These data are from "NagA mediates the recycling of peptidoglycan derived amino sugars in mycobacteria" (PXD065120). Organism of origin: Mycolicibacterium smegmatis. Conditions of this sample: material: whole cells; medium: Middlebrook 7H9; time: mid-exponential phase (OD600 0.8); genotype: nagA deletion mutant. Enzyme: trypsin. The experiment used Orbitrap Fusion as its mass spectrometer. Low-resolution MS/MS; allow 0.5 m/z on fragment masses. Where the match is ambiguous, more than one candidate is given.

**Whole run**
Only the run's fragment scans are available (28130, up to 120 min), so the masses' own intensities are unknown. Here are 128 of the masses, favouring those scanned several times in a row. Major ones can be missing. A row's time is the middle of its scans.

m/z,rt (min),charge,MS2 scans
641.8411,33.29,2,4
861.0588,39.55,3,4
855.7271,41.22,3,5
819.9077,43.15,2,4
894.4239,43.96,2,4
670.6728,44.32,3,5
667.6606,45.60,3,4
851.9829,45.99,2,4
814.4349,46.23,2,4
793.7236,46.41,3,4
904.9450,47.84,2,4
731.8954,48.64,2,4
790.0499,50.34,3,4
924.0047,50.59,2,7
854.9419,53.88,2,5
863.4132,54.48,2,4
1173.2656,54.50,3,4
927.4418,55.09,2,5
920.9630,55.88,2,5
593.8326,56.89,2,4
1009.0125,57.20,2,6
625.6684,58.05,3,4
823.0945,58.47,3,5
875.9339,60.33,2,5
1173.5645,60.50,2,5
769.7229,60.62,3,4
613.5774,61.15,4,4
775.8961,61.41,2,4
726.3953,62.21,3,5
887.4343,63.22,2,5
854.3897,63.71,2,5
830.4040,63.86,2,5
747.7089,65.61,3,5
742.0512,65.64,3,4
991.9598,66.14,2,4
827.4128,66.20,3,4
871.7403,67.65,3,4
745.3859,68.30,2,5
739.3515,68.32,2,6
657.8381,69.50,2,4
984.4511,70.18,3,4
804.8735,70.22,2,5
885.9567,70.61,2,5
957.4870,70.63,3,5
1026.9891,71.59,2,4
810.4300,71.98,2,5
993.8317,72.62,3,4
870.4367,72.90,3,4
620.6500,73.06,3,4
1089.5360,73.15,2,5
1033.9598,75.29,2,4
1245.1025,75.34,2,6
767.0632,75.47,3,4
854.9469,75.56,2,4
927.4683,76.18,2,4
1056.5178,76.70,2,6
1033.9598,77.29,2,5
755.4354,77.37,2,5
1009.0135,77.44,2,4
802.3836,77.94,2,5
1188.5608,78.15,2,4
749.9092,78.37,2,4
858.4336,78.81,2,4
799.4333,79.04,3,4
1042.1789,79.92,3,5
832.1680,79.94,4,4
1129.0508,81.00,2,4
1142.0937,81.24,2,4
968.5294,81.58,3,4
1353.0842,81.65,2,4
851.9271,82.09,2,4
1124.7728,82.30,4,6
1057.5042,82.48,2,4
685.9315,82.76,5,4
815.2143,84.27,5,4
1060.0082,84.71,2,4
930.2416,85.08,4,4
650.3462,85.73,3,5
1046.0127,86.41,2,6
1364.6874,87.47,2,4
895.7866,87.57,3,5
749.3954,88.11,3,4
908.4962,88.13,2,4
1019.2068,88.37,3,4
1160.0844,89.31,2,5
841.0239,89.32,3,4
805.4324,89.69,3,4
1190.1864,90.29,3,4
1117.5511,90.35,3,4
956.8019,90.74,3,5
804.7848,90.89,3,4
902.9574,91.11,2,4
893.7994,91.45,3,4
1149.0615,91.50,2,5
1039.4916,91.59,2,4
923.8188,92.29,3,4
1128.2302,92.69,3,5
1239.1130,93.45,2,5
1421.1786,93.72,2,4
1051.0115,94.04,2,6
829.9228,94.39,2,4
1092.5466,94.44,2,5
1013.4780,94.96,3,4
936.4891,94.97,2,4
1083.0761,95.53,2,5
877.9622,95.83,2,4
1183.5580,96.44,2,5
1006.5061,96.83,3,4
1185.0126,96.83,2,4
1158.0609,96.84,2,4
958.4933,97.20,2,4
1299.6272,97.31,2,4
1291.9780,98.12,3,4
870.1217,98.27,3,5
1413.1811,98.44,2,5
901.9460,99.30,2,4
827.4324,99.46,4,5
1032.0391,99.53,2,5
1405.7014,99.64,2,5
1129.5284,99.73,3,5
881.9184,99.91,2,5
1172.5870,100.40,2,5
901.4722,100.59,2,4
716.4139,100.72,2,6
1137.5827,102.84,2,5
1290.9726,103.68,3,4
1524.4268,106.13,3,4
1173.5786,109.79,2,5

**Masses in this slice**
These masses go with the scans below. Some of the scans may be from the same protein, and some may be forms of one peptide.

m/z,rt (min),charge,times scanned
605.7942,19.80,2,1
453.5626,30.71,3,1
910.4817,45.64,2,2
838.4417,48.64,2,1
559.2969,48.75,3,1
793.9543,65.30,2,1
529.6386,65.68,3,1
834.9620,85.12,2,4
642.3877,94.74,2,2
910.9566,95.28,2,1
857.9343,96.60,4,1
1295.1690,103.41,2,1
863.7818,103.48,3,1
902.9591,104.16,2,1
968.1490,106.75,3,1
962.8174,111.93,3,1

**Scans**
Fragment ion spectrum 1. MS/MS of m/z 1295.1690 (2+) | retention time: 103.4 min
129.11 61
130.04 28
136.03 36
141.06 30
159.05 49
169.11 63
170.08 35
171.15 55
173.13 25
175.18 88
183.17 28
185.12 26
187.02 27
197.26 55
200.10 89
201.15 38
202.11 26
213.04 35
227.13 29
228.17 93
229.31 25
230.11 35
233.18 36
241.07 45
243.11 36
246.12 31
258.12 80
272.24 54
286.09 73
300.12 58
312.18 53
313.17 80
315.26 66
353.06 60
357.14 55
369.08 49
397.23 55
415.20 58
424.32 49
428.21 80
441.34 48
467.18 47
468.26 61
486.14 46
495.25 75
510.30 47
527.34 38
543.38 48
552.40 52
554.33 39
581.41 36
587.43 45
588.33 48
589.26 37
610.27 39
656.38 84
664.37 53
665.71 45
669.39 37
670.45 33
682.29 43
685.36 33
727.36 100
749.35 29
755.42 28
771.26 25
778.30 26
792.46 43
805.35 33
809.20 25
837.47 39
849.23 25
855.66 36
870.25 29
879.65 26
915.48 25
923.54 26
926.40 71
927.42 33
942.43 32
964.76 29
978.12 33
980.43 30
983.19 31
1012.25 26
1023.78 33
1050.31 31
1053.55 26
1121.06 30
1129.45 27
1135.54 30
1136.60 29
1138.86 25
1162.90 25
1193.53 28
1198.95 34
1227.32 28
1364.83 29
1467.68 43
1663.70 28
Ion assignments:
y1 +R: 175.18
y6: 588.33
y8 +GF: 792.46
y10 +ST: 980.43
y15: 1467.68
y17 +PV: 1663.70
b2 +DA: 187.02
b3 +V: 286.09
b4 +E: 415.20
b5 +Q: 543.38
b6 +L: 656.38
b7 +A: 727.36
b9 +QA: 926.40
b2-18: 169.11
b4-18: 397.23
b8-18: 837.47
a2: 159.05
a3: 258.12
imm(Y): 136.03
b9 M+1: 927.42
Peptide candidates:
1. DAVEQLAQAPVPAYGVSTGFGALATR, probability 99%
From: Histidine ammonia-lyase (hutH, A0QRN7)

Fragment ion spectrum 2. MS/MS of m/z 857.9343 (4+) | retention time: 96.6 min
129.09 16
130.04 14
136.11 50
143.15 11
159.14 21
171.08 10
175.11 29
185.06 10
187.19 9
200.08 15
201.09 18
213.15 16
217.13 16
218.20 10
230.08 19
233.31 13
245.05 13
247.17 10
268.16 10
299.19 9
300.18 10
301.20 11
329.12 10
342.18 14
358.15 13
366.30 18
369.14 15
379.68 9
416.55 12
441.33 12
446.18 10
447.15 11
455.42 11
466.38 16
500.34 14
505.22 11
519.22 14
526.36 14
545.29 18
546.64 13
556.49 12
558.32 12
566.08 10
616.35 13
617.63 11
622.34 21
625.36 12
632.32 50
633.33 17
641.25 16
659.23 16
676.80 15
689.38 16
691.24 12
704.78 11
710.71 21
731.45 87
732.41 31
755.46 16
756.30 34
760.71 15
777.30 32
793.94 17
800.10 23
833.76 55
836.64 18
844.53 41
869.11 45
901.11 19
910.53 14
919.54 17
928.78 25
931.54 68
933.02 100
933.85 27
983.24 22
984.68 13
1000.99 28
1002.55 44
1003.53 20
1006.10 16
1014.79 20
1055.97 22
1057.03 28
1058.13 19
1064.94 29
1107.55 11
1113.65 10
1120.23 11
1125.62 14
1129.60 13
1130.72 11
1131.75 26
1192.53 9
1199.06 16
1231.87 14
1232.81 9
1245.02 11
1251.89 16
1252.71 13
Ion assignments:
y1 +R: 175.11
y4 +ELK: 545.29
y5 +S: 632.32
y6 +V: 731.45
y7 +I: 844.53
y8 +S: 931.54
y8(2+): 466.38
y9 +A: 1002.55
y20(2+): 1125.62
b2 +GL: 171.08
b3 +P: 268.16
b6 +PFL: 625.36
y10-17: 1113.65
a2: 143.15
imm(Y): 136.11
y5 M+1: 633.33
y6 M+1: 732.41
y9 M+1: 1003.53
Peptide candidates:
1. GLPPFLADDPGVDSGHM(+15.99)IAQYTQASIVSELKR, probability 90%
From: Histidine ammonia-lyase (hutH, A0QRN7)

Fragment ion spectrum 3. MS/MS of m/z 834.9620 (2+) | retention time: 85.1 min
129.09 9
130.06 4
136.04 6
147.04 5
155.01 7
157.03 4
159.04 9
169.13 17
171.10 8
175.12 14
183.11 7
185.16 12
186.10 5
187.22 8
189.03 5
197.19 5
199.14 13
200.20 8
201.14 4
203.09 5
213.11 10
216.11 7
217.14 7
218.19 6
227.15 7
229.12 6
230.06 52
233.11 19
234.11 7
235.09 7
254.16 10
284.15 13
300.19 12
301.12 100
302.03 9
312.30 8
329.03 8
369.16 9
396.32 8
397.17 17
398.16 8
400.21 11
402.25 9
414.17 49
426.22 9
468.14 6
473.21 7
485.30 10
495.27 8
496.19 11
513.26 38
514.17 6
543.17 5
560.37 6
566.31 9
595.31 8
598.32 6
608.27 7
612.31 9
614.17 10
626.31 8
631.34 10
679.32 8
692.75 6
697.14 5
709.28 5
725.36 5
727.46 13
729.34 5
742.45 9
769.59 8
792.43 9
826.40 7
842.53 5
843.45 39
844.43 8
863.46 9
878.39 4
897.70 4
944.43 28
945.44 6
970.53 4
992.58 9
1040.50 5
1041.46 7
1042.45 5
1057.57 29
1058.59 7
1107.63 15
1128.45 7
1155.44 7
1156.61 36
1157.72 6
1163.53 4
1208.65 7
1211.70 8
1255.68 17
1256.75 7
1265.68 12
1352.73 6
Ion assignments:
y1 +K: 147.04
y4 +AIA: 402.25
y5 +A: 473.21
y6 +S: 560.37
y7 +A: 631.34
y9 +PD: 843.45
y10 +T: 944.43
y11 +L: 1057.57
y12 +V: 1156.61
y13 +V: 1255.68
b2 +DN: 230.06
b3 +A: 301.12
b4 +L: 414.17
b5 +V: 513.26
b6 +V: 612.31
b7 +L: 725.36
y1-18: 129.09
y8-17: 729.34
y11-17: 1040.50
b2-17: 213.11
b3-17: 284.15
b4-17: 397.17
b5-18: 495.27
b5-17: 496.19
b6-17: 595.31
a5: 485.30
b5 M+1: 514.17
y9 M+1: 844.43
y10 M+1: 945.44
y11 M+1: 1058.59
y12 M+1: 1157.72
y13 M+1: 1256.75
Peptide candidates:
1. DNALVVLTPDASAAIAK, probability 99%
From: Histidine ammonia-lyase (hutH, A0QRN7)

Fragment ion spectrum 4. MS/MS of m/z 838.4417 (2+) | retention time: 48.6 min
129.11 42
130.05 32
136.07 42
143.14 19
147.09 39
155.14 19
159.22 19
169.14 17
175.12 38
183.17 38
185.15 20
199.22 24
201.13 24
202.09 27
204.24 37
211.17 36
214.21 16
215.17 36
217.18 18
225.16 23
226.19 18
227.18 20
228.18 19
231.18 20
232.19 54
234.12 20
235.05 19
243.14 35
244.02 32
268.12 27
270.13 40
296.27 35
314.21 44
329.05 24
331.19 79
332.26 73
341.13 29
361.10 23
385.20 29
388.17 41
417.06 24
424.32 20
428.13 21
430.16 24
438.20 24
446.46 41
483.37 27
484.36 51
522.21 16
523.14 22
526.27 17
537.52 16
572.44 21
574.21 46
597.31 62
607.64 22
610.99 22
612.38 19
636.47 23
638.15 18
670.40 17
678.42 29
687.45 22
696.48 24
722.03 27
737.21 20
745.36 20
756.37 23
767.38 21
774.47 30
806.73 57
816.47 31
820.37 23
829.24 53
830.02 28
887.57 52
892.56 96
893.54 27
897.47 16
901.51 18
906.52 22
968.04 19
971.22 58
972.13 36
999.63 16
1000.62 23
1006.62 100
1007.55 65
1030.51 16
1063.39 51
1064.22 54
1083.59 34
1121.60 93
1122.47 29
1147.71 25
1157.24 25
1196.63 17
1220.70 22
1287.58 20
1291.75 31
Ion assignments:
y1 +R: 175.12
y2 +G: 232.19
y4 +HD: 484.36
y5 +L: 597.31
y6 +V: 696.48
y8 +PV: 892.56
y9 +N: 1006.62
y10 +D: 1121.60
y11 +V: 1220.70
y11(2+): 610.99
y12 +A: 1291.75
b2 +EL: 243.14
b3 +A: 314.21
b4 +A: 385.20
b7 +AVD: 670.40
y2-18: 214.21
y6-18: 678.42
b2-18: 225.16
b3-18: 296.27
b5-18: 438.20
b8-17: 767.38
a2: 215.17
prec-18(2+): 829.24
y8 M+1: 893.54
y9 M+1: 1007.55
y10 M+1: 1122.47
Peptide candidates:
1. ELAAAVDNPVVLHDGR, probability 99%
From: Histidine ammonia-lyase (hutH, A0QRN7)

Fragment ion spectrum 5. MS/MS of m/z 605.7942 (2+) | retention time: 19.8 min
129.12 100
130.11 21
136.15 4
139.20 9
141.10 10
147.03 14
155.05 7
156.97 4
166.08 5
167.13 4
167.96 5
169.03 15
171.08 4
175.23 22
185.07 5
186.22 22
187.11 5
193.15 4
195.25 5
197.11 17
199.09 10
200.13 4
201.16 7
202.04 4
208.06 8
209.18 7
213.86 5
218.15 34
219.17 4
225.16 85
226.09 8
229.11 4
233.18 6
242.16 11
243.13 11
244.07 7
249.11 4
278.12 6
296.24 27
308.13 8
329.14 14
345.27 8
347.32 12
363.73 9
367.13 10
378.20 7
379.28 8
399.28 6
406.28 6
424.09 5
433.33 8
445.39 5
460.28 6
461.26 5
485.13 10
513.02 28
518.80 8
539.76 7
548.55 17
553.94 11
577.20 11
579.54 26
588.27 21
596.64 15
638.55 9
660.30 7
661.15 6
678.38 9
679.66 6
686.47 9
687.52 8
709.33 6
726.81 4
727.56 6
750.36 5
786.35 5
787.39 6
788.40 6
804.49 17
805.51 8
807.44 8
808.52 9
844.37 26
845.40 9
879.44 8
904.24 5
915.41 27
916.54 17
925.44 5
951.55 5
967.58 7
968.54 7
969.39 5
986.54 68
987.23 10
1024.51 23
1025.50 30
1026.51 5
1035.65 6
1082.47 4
Ion assignments:
y1 +R: 175.23
y6: 686.47
y7 +T: 787.39
y8 +G: 844.37
y9 +A: 915.41
y10 +A: 986.54
b2 +SH: 225.16
b3 +A: 296.24
b4 +A: 367.13
b9: 808.52
b3-18: 278.12
b5-18: 406.28
a2: 197.11
prec-18(2+): 596.64
y8 M+1: 845.40
y9 M+1: 916.54
Peptide candidates:
1. SHAAGTGPEVER, probability 99%
From: Histidine ammonia-lyase (hutH, A0QRN7)

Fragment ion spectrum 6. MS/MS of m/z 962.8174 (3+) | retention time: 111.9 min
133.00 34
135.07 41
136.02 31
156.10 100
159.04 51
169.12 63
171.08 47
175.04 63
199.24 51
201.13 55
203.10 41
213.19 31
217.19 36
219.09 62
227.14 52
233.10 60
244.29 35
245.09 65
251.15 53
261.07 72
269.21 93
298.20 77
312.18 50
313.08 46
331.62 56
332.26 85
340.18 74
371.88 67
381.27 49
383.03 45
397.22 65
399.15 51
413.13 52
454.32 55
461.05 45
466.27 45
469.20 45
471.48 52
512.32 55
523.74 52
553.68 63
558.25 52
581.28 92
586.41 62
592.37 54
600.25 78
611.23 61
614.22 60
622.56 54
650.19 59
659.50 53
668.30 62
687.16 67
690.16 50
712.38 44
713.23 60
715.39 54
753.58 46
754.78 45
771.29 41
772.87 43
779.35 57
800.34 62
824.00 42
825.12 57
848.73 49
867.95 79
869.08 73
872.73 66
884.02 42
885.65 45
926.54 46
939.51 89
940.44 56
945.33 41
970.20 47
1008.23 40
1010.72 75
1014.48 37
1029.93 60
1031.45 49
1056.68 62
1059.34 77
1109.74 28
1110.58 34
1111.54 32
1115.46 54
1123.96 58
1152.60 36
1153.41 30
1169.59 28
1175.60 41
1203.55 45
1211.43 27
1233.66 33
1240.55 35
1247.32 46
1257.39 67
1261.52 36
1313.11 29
Ion assignments:
y1 +H: 156.10
y2 +L: 269.21
y3 +A: 340.18
y4 +G: 397.22
y6 +AI: 581.28
y7 +S: 668.30
y10 +AAE: 939.51
y12 +VA: 1109.74
y13 +M: 1240.55
b2 +FL: 261.07
b3 +A: 332.26
b5 +PE: 558.25
b7 +IE: 800.34
b12: 1261.52
b17(2+): 824.00
a2: 233.10
y10 M+1: 940.44
Peptide candidates:
1. FLAPEIEAAATM(+15.99)VGTGAMVAAAESAIGALH, probability 90%
2. FLAPEIEAAATMVGTGAM(+15.99)VAAAESAIGALH, probability 5%
From: Histidine ammonia-lyase (hutH, A0QRN7)

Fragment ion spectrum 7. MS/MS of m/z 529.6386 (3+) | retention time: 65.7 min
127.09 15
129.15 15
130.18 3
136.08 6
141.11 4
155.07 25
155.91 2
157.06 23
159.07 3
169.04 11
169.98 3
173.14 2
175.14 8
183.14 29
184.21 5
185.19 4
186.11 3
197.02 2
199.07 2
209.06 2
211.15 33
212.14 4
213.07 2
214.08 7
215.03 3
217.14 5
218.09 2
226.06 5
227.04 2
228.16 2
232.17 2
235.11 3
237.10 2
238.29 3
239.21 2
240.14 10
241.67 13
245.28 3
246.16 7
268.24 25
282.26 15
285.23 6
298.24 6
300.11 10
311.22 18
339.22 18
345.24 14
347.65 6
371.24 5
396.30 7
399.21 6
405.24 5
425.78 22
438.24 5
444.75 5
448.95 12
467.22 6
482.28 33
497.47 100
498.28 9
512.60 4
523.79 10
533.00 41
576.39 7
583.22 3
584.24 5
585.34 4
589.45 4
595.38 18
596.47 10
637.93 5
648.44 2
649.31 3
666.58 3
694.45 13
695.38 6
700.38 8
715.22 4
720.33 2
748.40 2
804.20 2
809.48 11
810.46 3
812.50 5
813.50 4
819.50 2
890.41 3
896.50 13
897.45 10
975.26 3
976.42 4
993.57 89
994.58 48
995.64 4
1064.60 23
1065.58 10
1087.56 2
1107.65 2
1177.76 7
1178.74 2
Ion assignments:
y1 +R: 175.14
y2 +A: 246.16
y3 +V: 345.24
y3(2+): 173.14
y4 +H: 482.28
y4(2+): 241.67
y5 +L: 595.38
y6 +V: 694.45
y7 +D: 809.48
y8 +S: 896.50
y8(2+): 448.95
y9 +P: 993.57
y9(2+): 497.47
y10 +A: 1064.60
y10(2+): 533.00
y11 +L: 1177.76
y11(2+): 589.45
y12(2+) +P: 637.93
y12(3+): 425.78
y13(2+) +G: 666.58
b7-18: 576.39
a2: 129.15
b2 or y1-18: 157.06
y6 M+1: 695.38
y7 M+1: 810.46
y8 M+1: 897.45
y9 M+1: 994.58
y10 M+1: 1065.58
y11 M+1: 1178.74
Peptide candidates:
1. VGVGPLAPSDVLHVAR, probability 99%
From: Histidine ammonia-lyase (hutH, A0QRN7)

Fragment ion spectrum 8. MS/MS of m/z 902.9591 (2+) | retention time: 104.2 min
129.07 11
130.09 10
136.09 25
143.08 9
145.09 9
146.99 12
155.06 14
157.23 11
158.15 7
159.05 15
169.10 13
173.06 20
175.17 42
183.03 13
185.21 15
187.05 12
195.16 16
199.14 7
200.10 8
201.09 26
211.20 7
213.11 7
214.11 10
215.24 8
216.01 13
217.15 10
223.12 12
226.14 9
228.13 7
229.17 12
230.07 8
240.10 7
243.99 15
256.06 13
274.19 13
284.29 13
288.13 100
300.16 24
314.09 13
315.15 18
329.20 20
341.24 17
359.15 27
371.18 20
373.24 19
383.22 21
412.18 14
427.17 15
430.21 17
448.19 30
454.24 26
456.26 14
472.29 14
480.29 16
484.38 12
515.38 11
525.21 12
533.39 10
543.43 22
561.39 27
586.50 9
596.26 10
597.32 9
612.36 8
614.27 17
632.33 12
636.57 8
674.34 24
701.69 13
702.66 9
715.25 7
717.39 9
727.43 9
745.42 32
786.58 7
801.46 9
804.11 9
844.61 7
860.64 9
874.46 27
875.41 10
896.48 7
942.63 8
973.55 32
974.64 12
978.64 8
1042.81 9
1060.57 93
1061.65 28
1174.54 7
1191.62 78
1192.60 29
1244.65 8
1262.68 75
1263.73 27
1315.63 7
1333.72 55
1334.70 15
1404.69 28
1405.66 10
Ion assignments:
y1 +R: 175.17
y4 +GTD: 448.19
y5 +L: 561.39
y6 +L: 674.34
y7 +A: 745.42
y8 +E: 874.46
y9 +V: 973.55
y10 +S: 1060.57
y11 +M: 1191.62
y12 +A: 1262.68
y13 +A: 1333.72
y14 +A: 1404.69
b2 +TA: 173.06
b3 +D: 288.13
b5 +IA: 472.29
b7 +AA: 614.27
y4-18: 430.21
y11-17: 1174.54
y13-18: 1315.63
b2-18: 155.06
b4-18: 383.22
b5-18: 454.24
b6-18: 525.21
a2: 145.09
a6: 515.38
a8: 717.39
a4 or y3-18: 373.24
b7-18 or y11(2+): 596.26
y7-18 or b8-18: 727.43
y8 M+1: 875.41
y9 M+1: 974.64
y10 M+1: 1061.65
y11 M+1: 1192.60
y12 M+1: 1263.73
y13 M+1: 1334.70
y14 M+1: 1405.66
Peptide candidates:
1. TADIAAAMSVEALLGTDR, probability 99%
From: Histidine ammonia-lyase (hutH, A0QRN7)

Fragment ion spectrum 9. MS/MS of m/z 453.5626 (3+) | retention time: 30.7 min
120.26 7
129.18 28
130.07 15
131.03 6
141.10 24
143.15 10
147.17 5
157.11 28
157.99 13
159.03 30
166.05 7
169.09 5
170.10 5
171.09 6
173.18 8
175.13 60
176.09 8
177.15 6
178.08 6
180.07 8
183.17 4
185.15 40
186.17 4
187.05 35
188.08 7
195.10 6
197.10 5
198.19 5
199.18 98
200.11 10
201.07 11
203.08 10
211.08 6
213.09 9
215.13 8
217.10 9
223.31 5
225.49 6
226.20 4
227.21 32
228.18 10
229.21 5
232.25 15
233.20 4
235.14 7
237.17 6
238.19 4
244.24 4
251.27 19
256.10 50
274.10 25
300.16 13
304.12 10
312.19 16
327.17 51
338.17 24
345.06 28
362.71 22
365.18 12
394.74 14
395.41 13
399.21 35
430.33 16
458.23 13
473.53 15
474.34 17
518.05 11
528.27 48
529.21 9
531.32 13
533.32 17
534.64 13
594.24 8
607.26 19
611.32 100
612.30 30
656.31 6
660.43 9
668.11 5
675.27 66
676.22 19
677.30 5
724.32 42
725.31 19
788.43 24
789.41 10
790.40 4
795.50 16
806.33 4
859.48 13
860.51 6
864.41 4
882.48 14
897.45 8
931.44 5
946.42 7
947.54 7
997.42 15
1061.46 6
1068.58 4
Ion assignments:
y1 +R: 175.13
y2 +H: 312.19
y3 +S: 399.21
y4 +E: 528.27
y5 +M(+15.99): 675.27
y5(2+): 338.17
y6 +I: 788.43
y6(2+): 394.74
y7 +A: 859.48
y7(2+): 430.33
y8 +S: 946.42
y9 +D: 1061.46
y9(2+): 531.32
b2 +LL: 227.21
a2: 199.18
y4 M+1: 529.21
y5 M+1: 676.22
y6 M+1: 789.41
y7 M+1: 860.51
Peptide candidates:
1. LLADSAIM(+15.99)ESHR, probability 99%
From: Histidine ammonia-lyase (hutH, A0QRN7)

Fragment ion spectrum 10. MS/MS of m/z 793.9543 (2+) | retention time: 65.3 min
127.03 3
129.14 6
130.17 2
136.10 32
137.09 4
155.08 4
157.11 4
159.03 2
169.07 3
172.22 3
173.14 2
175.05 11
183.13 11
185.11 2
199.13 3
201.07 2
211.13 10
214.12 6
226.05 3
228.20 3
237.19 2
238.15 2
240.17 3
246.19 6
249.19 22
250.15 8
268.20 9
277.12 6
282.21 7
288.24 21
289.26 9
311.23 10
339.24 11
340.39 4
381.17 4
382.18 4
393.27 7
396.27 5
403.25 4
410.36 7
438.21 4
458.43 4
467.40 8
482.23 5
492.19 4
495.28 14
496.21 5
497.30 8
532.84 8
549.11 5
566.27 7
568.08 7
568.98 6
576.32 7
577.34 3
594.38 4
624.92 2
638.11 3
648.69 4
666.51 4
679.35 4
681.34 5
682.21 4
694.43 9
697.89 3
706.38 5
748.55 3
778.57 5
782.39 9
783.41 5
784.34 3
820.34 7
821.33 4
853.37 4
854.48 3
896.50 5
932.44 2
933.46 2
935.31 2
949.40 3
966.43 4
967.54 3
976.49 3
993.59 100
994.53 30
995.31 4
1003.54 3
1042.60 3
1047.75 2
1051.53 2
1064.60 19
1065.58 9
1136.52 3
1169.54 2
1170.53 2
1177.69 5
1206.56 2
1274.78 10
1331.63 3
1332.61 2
The same neutral mass as scan 7, at another charge and at about the same time. Shared peaks include scan 7's y4, y6, y8, y9, y9(2+), y10, y10(2+) and y11.
Ion assignments:
y1 +R: 175.05
y2 +A: 246.19
y4 +HV: 482.23
y6 +VL: 694.43
y8 +SD: 896.50
y9 +P: 993.59
y9(2+): 497.30
y10 +A: 1064.60
y10(2+): 532.84
y11 +L: 1177.69
y12 +P: 1274.78
b5: 410.36
b7 +LA: 594.38
b9 +PS: 778.57
y9-17: 976.49
b3-18: 238.15
b7-18: 576.32
a2: 129.14
a6: 495.28
y9 M+1: 994.53
y10 M+1: 1065.58
Peptide candidates:
1. VGVGPLAPSDVLHVAR, probability 99%
From: Histidine ammonia-lyase (hutH, A0QRN7)

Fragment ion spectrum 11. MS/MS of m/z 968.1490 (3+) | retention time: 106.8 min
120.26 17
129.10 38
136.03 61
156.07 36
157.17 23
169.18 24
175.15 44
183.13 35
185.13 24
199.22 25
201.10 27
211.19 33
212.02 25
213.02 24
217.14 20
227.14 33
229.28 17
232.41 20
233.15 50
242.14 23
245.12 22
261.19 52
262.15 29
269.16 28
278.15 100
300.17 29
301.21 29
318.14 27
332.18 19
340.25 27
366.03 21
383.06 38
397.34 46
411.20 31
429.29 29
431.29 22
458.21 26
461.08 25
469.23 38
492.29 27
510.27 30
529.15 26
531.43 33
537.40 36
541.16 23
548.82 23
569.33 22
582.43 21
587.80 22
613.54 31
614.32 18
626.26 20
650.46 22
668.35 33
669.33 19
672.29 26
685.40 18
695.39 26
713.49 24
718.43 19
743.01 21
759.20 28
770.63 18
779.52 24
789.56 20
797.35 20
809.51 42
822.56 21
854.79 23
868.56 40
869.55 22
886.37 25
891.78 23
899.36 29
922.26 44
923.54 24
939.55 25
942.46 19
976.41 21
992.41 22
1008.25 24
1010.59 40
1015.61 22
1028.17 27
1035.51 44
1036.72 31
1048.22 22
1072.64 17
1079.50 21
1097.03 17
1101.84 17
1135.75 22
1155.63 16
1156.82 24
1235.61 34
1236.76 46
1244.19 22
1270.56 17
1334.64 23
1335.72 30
Against scan 6, the neutral mass is about 15.99 Da heavier. The peaks in common include scan 6's b2, b3, y1, y2, y3, y4, y7 and y10.
Ion assignments:
y1 +H: 156.07
y2 +L: 269.16
y3 +A: 340.25
y4 +G: 397.34
y4(2+): 199.22
y5 +I: 510.27
y7 +SA: 668.35
y8 +E: 797.35
y9 +A: 868.56
y10 +A: 939.55
y11 +A: 1010.59
b2 +FL: 261.19
b3 +A: 332.18
b4 +P: 429.29
b9: 942.46
y5-18: 492.29
y7-18: 650.46
b4-18: 411.20
a2: 233.15
b16-18(2+) or y8-18: 779.52
y7 M+1: 669.33
y9 M+1: 869.55
Peptide candidates:
1. FLAPEIEAAATM(+15.99)VGTGAM(+15.99)VAAAESAIGALH, probability 99%
From: Histidine ammonia-lyase (hutH, A0QRN7)

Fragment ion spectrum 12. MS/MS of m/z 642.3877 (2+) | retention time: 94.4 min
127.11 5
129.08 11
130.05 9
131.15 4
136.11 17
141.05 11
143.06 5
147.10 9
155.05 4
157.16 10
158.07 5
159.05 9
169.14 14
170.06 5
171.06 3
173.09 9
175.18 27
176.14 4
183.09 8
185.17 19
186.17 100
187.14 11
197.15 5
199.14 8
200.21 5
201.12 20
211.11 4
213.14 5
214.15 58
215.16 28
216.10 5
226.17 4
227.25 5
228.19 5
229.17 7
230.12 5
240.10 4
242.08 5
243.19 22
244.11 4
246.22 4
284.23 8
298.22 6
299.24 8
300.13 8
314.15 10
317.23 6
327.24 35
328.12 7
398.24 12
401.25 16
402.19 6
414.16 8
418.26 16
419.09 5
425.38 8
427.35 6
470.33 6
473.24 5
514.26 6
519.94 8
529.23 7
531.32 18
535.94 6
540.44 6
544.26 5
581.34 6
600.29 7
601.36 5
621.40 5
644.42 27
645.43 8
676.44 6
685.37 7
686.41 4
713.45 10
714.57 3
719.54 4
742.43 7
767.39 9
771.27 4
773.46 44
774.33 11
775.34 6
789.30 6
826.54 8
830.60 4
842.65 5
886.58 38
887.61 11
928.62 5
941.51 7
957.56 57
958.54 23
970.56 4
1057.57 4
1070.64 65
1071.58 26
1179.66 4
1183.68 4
Ion assignments:
y1 +R: 175.18
y2 +A: 246.22
y3 +A: 317.23
y4 +T: 418.26
y5 +L: 531.32
y6 +I: 644.42
y7 +E: 773.46
y8 +I: 886.58
y9 +A: 957.56
y10 +L: 1070.64
b2 +NV: 214.15
b3 +L: 327.24
b4 +A: 398.24
y1-18: 157.16
y2-18: 228.19
y2-17: 229.17
y3-17: 300.13
y4-17: 401.25
y5-17: 514.26
b2-17: 197.15
a2: 186.17
y4-17 M+1: 402.19
y4 M+1: 419.09
y6 M+1: 645.43
y7 M+1: 774.33
y8 M+1: 887.61
y9 M+1: 958.54
y10 M+1: 1071.58
Peptide candidates:
1. NVLAIEILTAAR, probability 99%
From: Histidine ammonia-lyase (hutH, A0QRN7)

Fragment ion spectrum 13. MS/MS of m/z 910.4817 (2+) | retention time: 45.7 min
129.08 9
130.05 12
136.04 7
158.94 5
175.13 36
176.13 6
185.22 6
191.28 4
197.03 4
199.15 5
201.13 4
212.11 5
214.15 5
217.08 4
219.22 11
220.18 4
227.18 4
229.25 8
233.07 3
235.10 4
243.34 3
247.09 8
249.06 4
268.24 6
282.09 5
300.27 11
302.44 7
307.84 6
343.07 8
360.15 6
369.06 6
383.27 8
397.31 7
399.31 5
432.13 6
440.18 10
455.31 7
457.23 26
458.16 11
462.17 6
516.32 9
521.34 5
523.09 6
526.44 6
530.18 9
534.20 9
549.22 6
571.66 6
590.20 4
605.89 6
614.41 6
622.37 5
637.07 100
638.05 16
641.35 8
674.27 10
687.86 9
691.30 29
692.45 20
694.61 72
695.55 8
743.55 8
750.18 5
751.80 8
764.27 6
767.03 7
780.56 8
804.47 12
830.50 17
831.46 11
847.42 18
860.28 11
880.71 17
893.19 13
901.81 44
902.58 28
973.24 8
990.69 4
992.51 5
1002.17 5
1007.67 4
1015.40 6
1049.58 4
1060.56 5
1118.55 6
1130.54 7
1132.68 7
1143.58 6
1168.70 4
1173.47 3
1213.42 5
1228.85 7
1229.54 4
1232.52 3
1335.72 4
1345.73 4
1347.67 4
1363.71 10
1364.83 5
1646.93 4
Ion assignments:
y1 +R: 175.13
y3 +GQ: 360.15
y4 +P: 457.23
y6 +PH: 691.30
y7 +R: 847.42
y9(2+) +AL: 516.32
y11(2+) +LQ: 637.07
y12(2+) +D: 694.61
b2 +VF: 247.09
b8: 860.28
b12: 1363.71
y3-17: 343.07
y4-17: 440.18
y6-17: 674.27
y7-17: 830.50
b2-18: 229.25
b3-18: 300.27
b5-18: 530.18
b12-18: 1345.73
a2: 219.22
a12: 1335.72
prec-18(2+): 901.81
y7-17 M+1: 831.46
b12 M+1: 1364.83
Peptide candidates:
1. VFADDLQALRPHPGQR, probability 99%
From: Histidine ammonia-lyase (hutH, A0QRN7)

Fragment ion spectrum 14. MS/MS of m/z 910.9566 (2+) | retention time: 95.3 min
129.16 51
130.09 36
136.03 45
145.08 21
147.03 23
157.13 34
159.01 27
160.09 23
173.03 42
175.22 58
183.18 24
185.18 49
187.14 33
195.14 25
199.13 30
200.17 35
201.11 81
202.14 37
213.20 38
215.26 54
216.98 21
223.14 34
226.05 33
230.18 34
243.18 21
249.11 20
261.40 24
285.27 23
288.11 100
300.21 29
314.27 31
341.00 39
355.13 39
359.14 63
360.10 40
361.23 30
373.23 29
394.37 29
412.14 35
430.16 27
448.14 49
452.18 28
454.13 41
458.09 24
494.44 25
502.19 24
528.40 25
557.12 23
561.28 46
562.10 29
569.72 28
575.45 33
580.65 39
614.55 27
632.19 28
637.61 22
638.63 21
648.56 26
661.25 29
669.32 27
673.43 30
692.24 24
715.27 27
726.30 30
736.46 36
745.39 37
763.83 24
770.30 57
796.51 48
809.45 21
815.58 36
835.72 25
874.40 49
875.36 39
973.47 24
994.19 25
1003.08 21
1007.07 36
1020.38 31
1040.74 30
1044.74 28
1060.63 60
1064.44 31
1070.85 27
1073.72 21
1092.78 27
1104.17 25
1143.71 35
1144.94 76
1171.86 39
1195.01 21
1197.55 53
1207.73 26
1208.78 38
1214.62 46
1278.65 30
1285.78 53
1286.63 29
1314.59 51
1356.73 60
Against scan 8, the neutral mass is about 15.99 Da heavier. Recurring here: scan 8's b3, y1, y4, y5, y7, y8, y9 and y10. Moved by the same mass: scan 8's y12 to 1278.65.
Ion assignments:
y1 +R: 175.22
y4 +GTD: 448.14
y5 +L: 561.28
y7 +AL: 745.39
y8 +E: 874.40
y9 +V: 973.47
y10 +S: 1060.63
y12 +AM(+15.99): 1278.65
b2 +TA: 173.03
b3 +D: 288.11
y1-18: 157.13
y4-18: 430.16
a2: 145.08
a4: 373.23
Peptide candidates:
1. TADIAAAM(+15.99)SVEALLGTDR, probability 98%
From: Histidine ammonia-lyase (hutH, A0QRN7)

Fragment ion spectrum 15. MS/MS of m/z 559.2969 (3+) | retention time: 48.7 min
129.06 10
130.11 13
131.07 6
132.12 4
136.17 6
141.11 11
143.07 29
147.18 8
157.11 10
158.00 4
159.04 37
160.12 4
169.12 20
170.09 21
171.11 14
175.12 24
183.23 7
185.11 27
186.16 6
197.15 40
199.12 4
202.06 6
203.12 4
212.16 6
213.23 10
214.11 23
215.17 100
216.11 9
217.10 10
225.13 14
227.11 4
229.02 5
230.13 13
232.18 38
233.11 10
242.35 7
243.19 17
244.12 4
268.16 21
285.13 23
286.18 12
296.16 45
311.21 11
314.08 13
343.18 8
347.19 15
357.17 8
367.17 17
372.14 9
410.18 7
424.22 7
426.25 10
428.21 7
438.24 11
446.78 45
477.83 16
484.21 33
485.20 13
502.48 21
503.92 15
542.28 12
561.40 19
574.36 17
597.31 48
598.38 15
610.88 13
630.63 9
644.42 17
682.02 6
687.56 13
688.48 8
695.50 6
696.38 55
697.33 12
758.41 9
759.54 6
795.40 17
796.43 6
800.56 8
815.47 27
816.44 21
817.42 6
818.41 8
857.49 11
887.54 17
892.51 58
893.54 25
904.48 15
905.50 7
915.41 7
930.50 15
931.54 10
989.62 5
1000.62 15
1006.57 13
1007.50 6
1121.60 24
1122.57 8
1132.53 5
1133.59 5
The same neutral mass as scan 4, at another charge and at about the same time. Recurring here: that scan's y2, y4, y5, y6, y8, y9, y10 and y11(2+).
Ion assignments:
y1 +R: 175.12
y2 +G: 232.18
y3 +D: 347.19
y4 +H: 484.21
y5 +L: 597.31
y6 +V: 696.38
y7 +V: 795.40
y8 +P: 892.51
y8(2+): 446.78
y9 +N: 1006.57
y9(2+): 503.92
y10 +D: 1121.60
y10(2+): 561.40
y11(2+) +V: 610.88
y13(2+) +AA: 682.02
b2 +EL: 243.19
y1-18: 157.11
y2-18: 214.11
b2-18: 225.13
b3-18: 296.16
b4-18: 367.17
a2: 215.17
a4: 357.17
a5: 428.21
y4 M+1: 485.20
y5 M+1: 598.38
y6 M+1: 697.33
y7 M+1: 796.43
y8 M+1: 893.54
y9 M+1: 1007.50
y10 M+1: 1122.57
Peptide candidates:
1. ELAAAVDNPVVLHDGR, probability 99%
From: Histidine ammonia-lyase (hutH, A0QRN7)

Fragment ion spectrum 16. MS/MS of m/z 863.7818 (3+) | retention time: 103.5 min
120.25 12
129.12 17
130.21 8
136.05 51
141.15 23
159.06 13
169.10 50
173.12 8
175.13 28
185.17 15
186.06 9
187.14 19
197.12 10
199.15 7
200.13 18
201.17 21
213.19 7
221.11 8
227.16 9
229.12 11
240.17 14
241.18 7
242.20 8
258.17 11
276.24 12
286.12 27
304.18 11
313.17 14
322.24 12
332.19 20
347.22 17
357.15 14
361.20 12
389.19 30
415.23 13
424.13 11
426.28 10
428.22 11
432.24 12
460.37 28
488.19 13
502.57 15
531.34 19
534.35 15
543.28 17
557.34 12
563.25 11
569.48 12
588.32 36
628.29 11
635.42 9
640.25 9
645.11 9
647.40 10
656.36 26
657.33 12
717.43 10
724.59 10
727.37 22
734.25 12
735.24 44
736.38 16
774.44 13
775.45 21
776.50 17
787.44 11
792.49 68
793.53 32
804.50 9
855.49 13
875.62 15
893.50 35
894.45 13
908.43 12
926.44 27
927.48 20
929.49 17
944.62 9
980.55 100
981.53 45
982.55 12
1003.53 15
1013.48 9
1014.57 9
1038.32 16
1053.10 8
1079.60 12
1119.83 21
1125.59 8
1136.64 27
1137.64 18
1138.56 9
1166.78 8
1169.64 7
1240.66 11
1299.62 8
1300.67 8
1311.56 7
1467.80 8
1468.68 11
Same neutral mass as scan 1, in a different charge state and at about the same time. Recurring here: scan 1's b5, b6, b9, y1, y6, y8, y10 and y15.
Ion assignments:
y1 +R: 175.13
y2 +T: 276.24
y3 +A: 347.22
y4 +L: 460.37
y5 +A: 531.34
y6 +G: 588.32
y7 +F: 735.24
y8 +G: 792.49
y9 +T: 893.50
y10 +S: 980.55
y11 +V: 1079.60
y12 +G: 1136.64
y13 +Y: 1299.62
y15 +PA: 1467.80
b2 +DA: 187.14
b3 +V: 286.12
b4 +E: 415.23
b5 +Q: 543.28
b6 +L: 656.36
b8 +AQ: 855.49
b9 +A: 926.44
y7-18: 717.43
y8-18: 774.44
b2-18: 169.10
b9-18: 908.43
a2: 159.06
a3 or y2-18: 258.17
b7 or b14(2+): 727.37
imm(Y): 136.05
b6 M+1: 657.33
y7 M+1: 736.38
y8 M+1: 793.53
y9 M+1: 894.45
y10 M+1: 981.53
y12 M+1: 1137.64
y13 M+1: 1300.67
Peptide candidates:
1. DAVEQLAQAPVPAYGVSTGFGALATR, probability 99%
From: Histidine ammonia-lyase (hutH, A0QRN7)

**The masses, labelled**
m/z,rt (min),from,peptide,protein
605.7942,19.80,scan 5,SHAAGTGPEVER,hutH
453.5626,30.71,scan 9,LLADSAIM(+15.99)ESHR,hutH
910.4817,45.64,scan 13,VFADDLQALRPHPGQR,hutH
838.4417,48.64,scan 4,ELAAAVDNPVVLHDGR,hutH
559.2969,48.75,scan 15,ELAAAVDNPVVLHDGR,hutH
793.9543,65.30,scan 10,VGVGPLAPSDVLHVAR,hutH
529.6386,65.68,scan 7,VGVGPLAPSDVLHVAR,hutH
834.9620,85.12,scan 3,DNALVVLTPDASAAIAK,hutH
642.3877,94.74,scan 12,NVLAIEILTAAR,hutH
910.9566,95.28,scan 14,TADIAAAM(+15.99)SVEALLGTDR,hutH
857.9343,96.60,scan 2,GLPPFLADDPGVDSGHM(+15.99)IAQYTQASIVSELKR,hutH
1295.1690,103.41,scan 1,DAVEQLAQAPVPAYGVSTGFGALATR,hutH
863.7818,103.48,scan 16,DAVEQLAQAPVPAYGVSTGFGALATR,hutH
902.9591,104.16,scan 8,TADIAAAMSVEALLGTDR,hutH
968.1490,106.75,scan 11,FLAPEIEAAATM(+15.99)VGTGAM(+15.99)VAAAESAIGALH,hutH
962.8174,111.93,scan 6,FLAPEIEAAATM(+15.99)VGTGAMVAAAESAIGALH (site uncertain),hutH

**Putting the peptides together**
- Scans 1, 2, 3, 4, 5, 6, 7, 8, 9, 10, 11, 12, 13, 14, 15 and 16: 11 peptides of Histidine ammonia-lyase (hutH, A0QRN7). These scans cover residues 8-40, 43-68, 85-96, 221-254, 263-274, 311-326, 371-402, 441-452 and 485-514 of its 514 residues.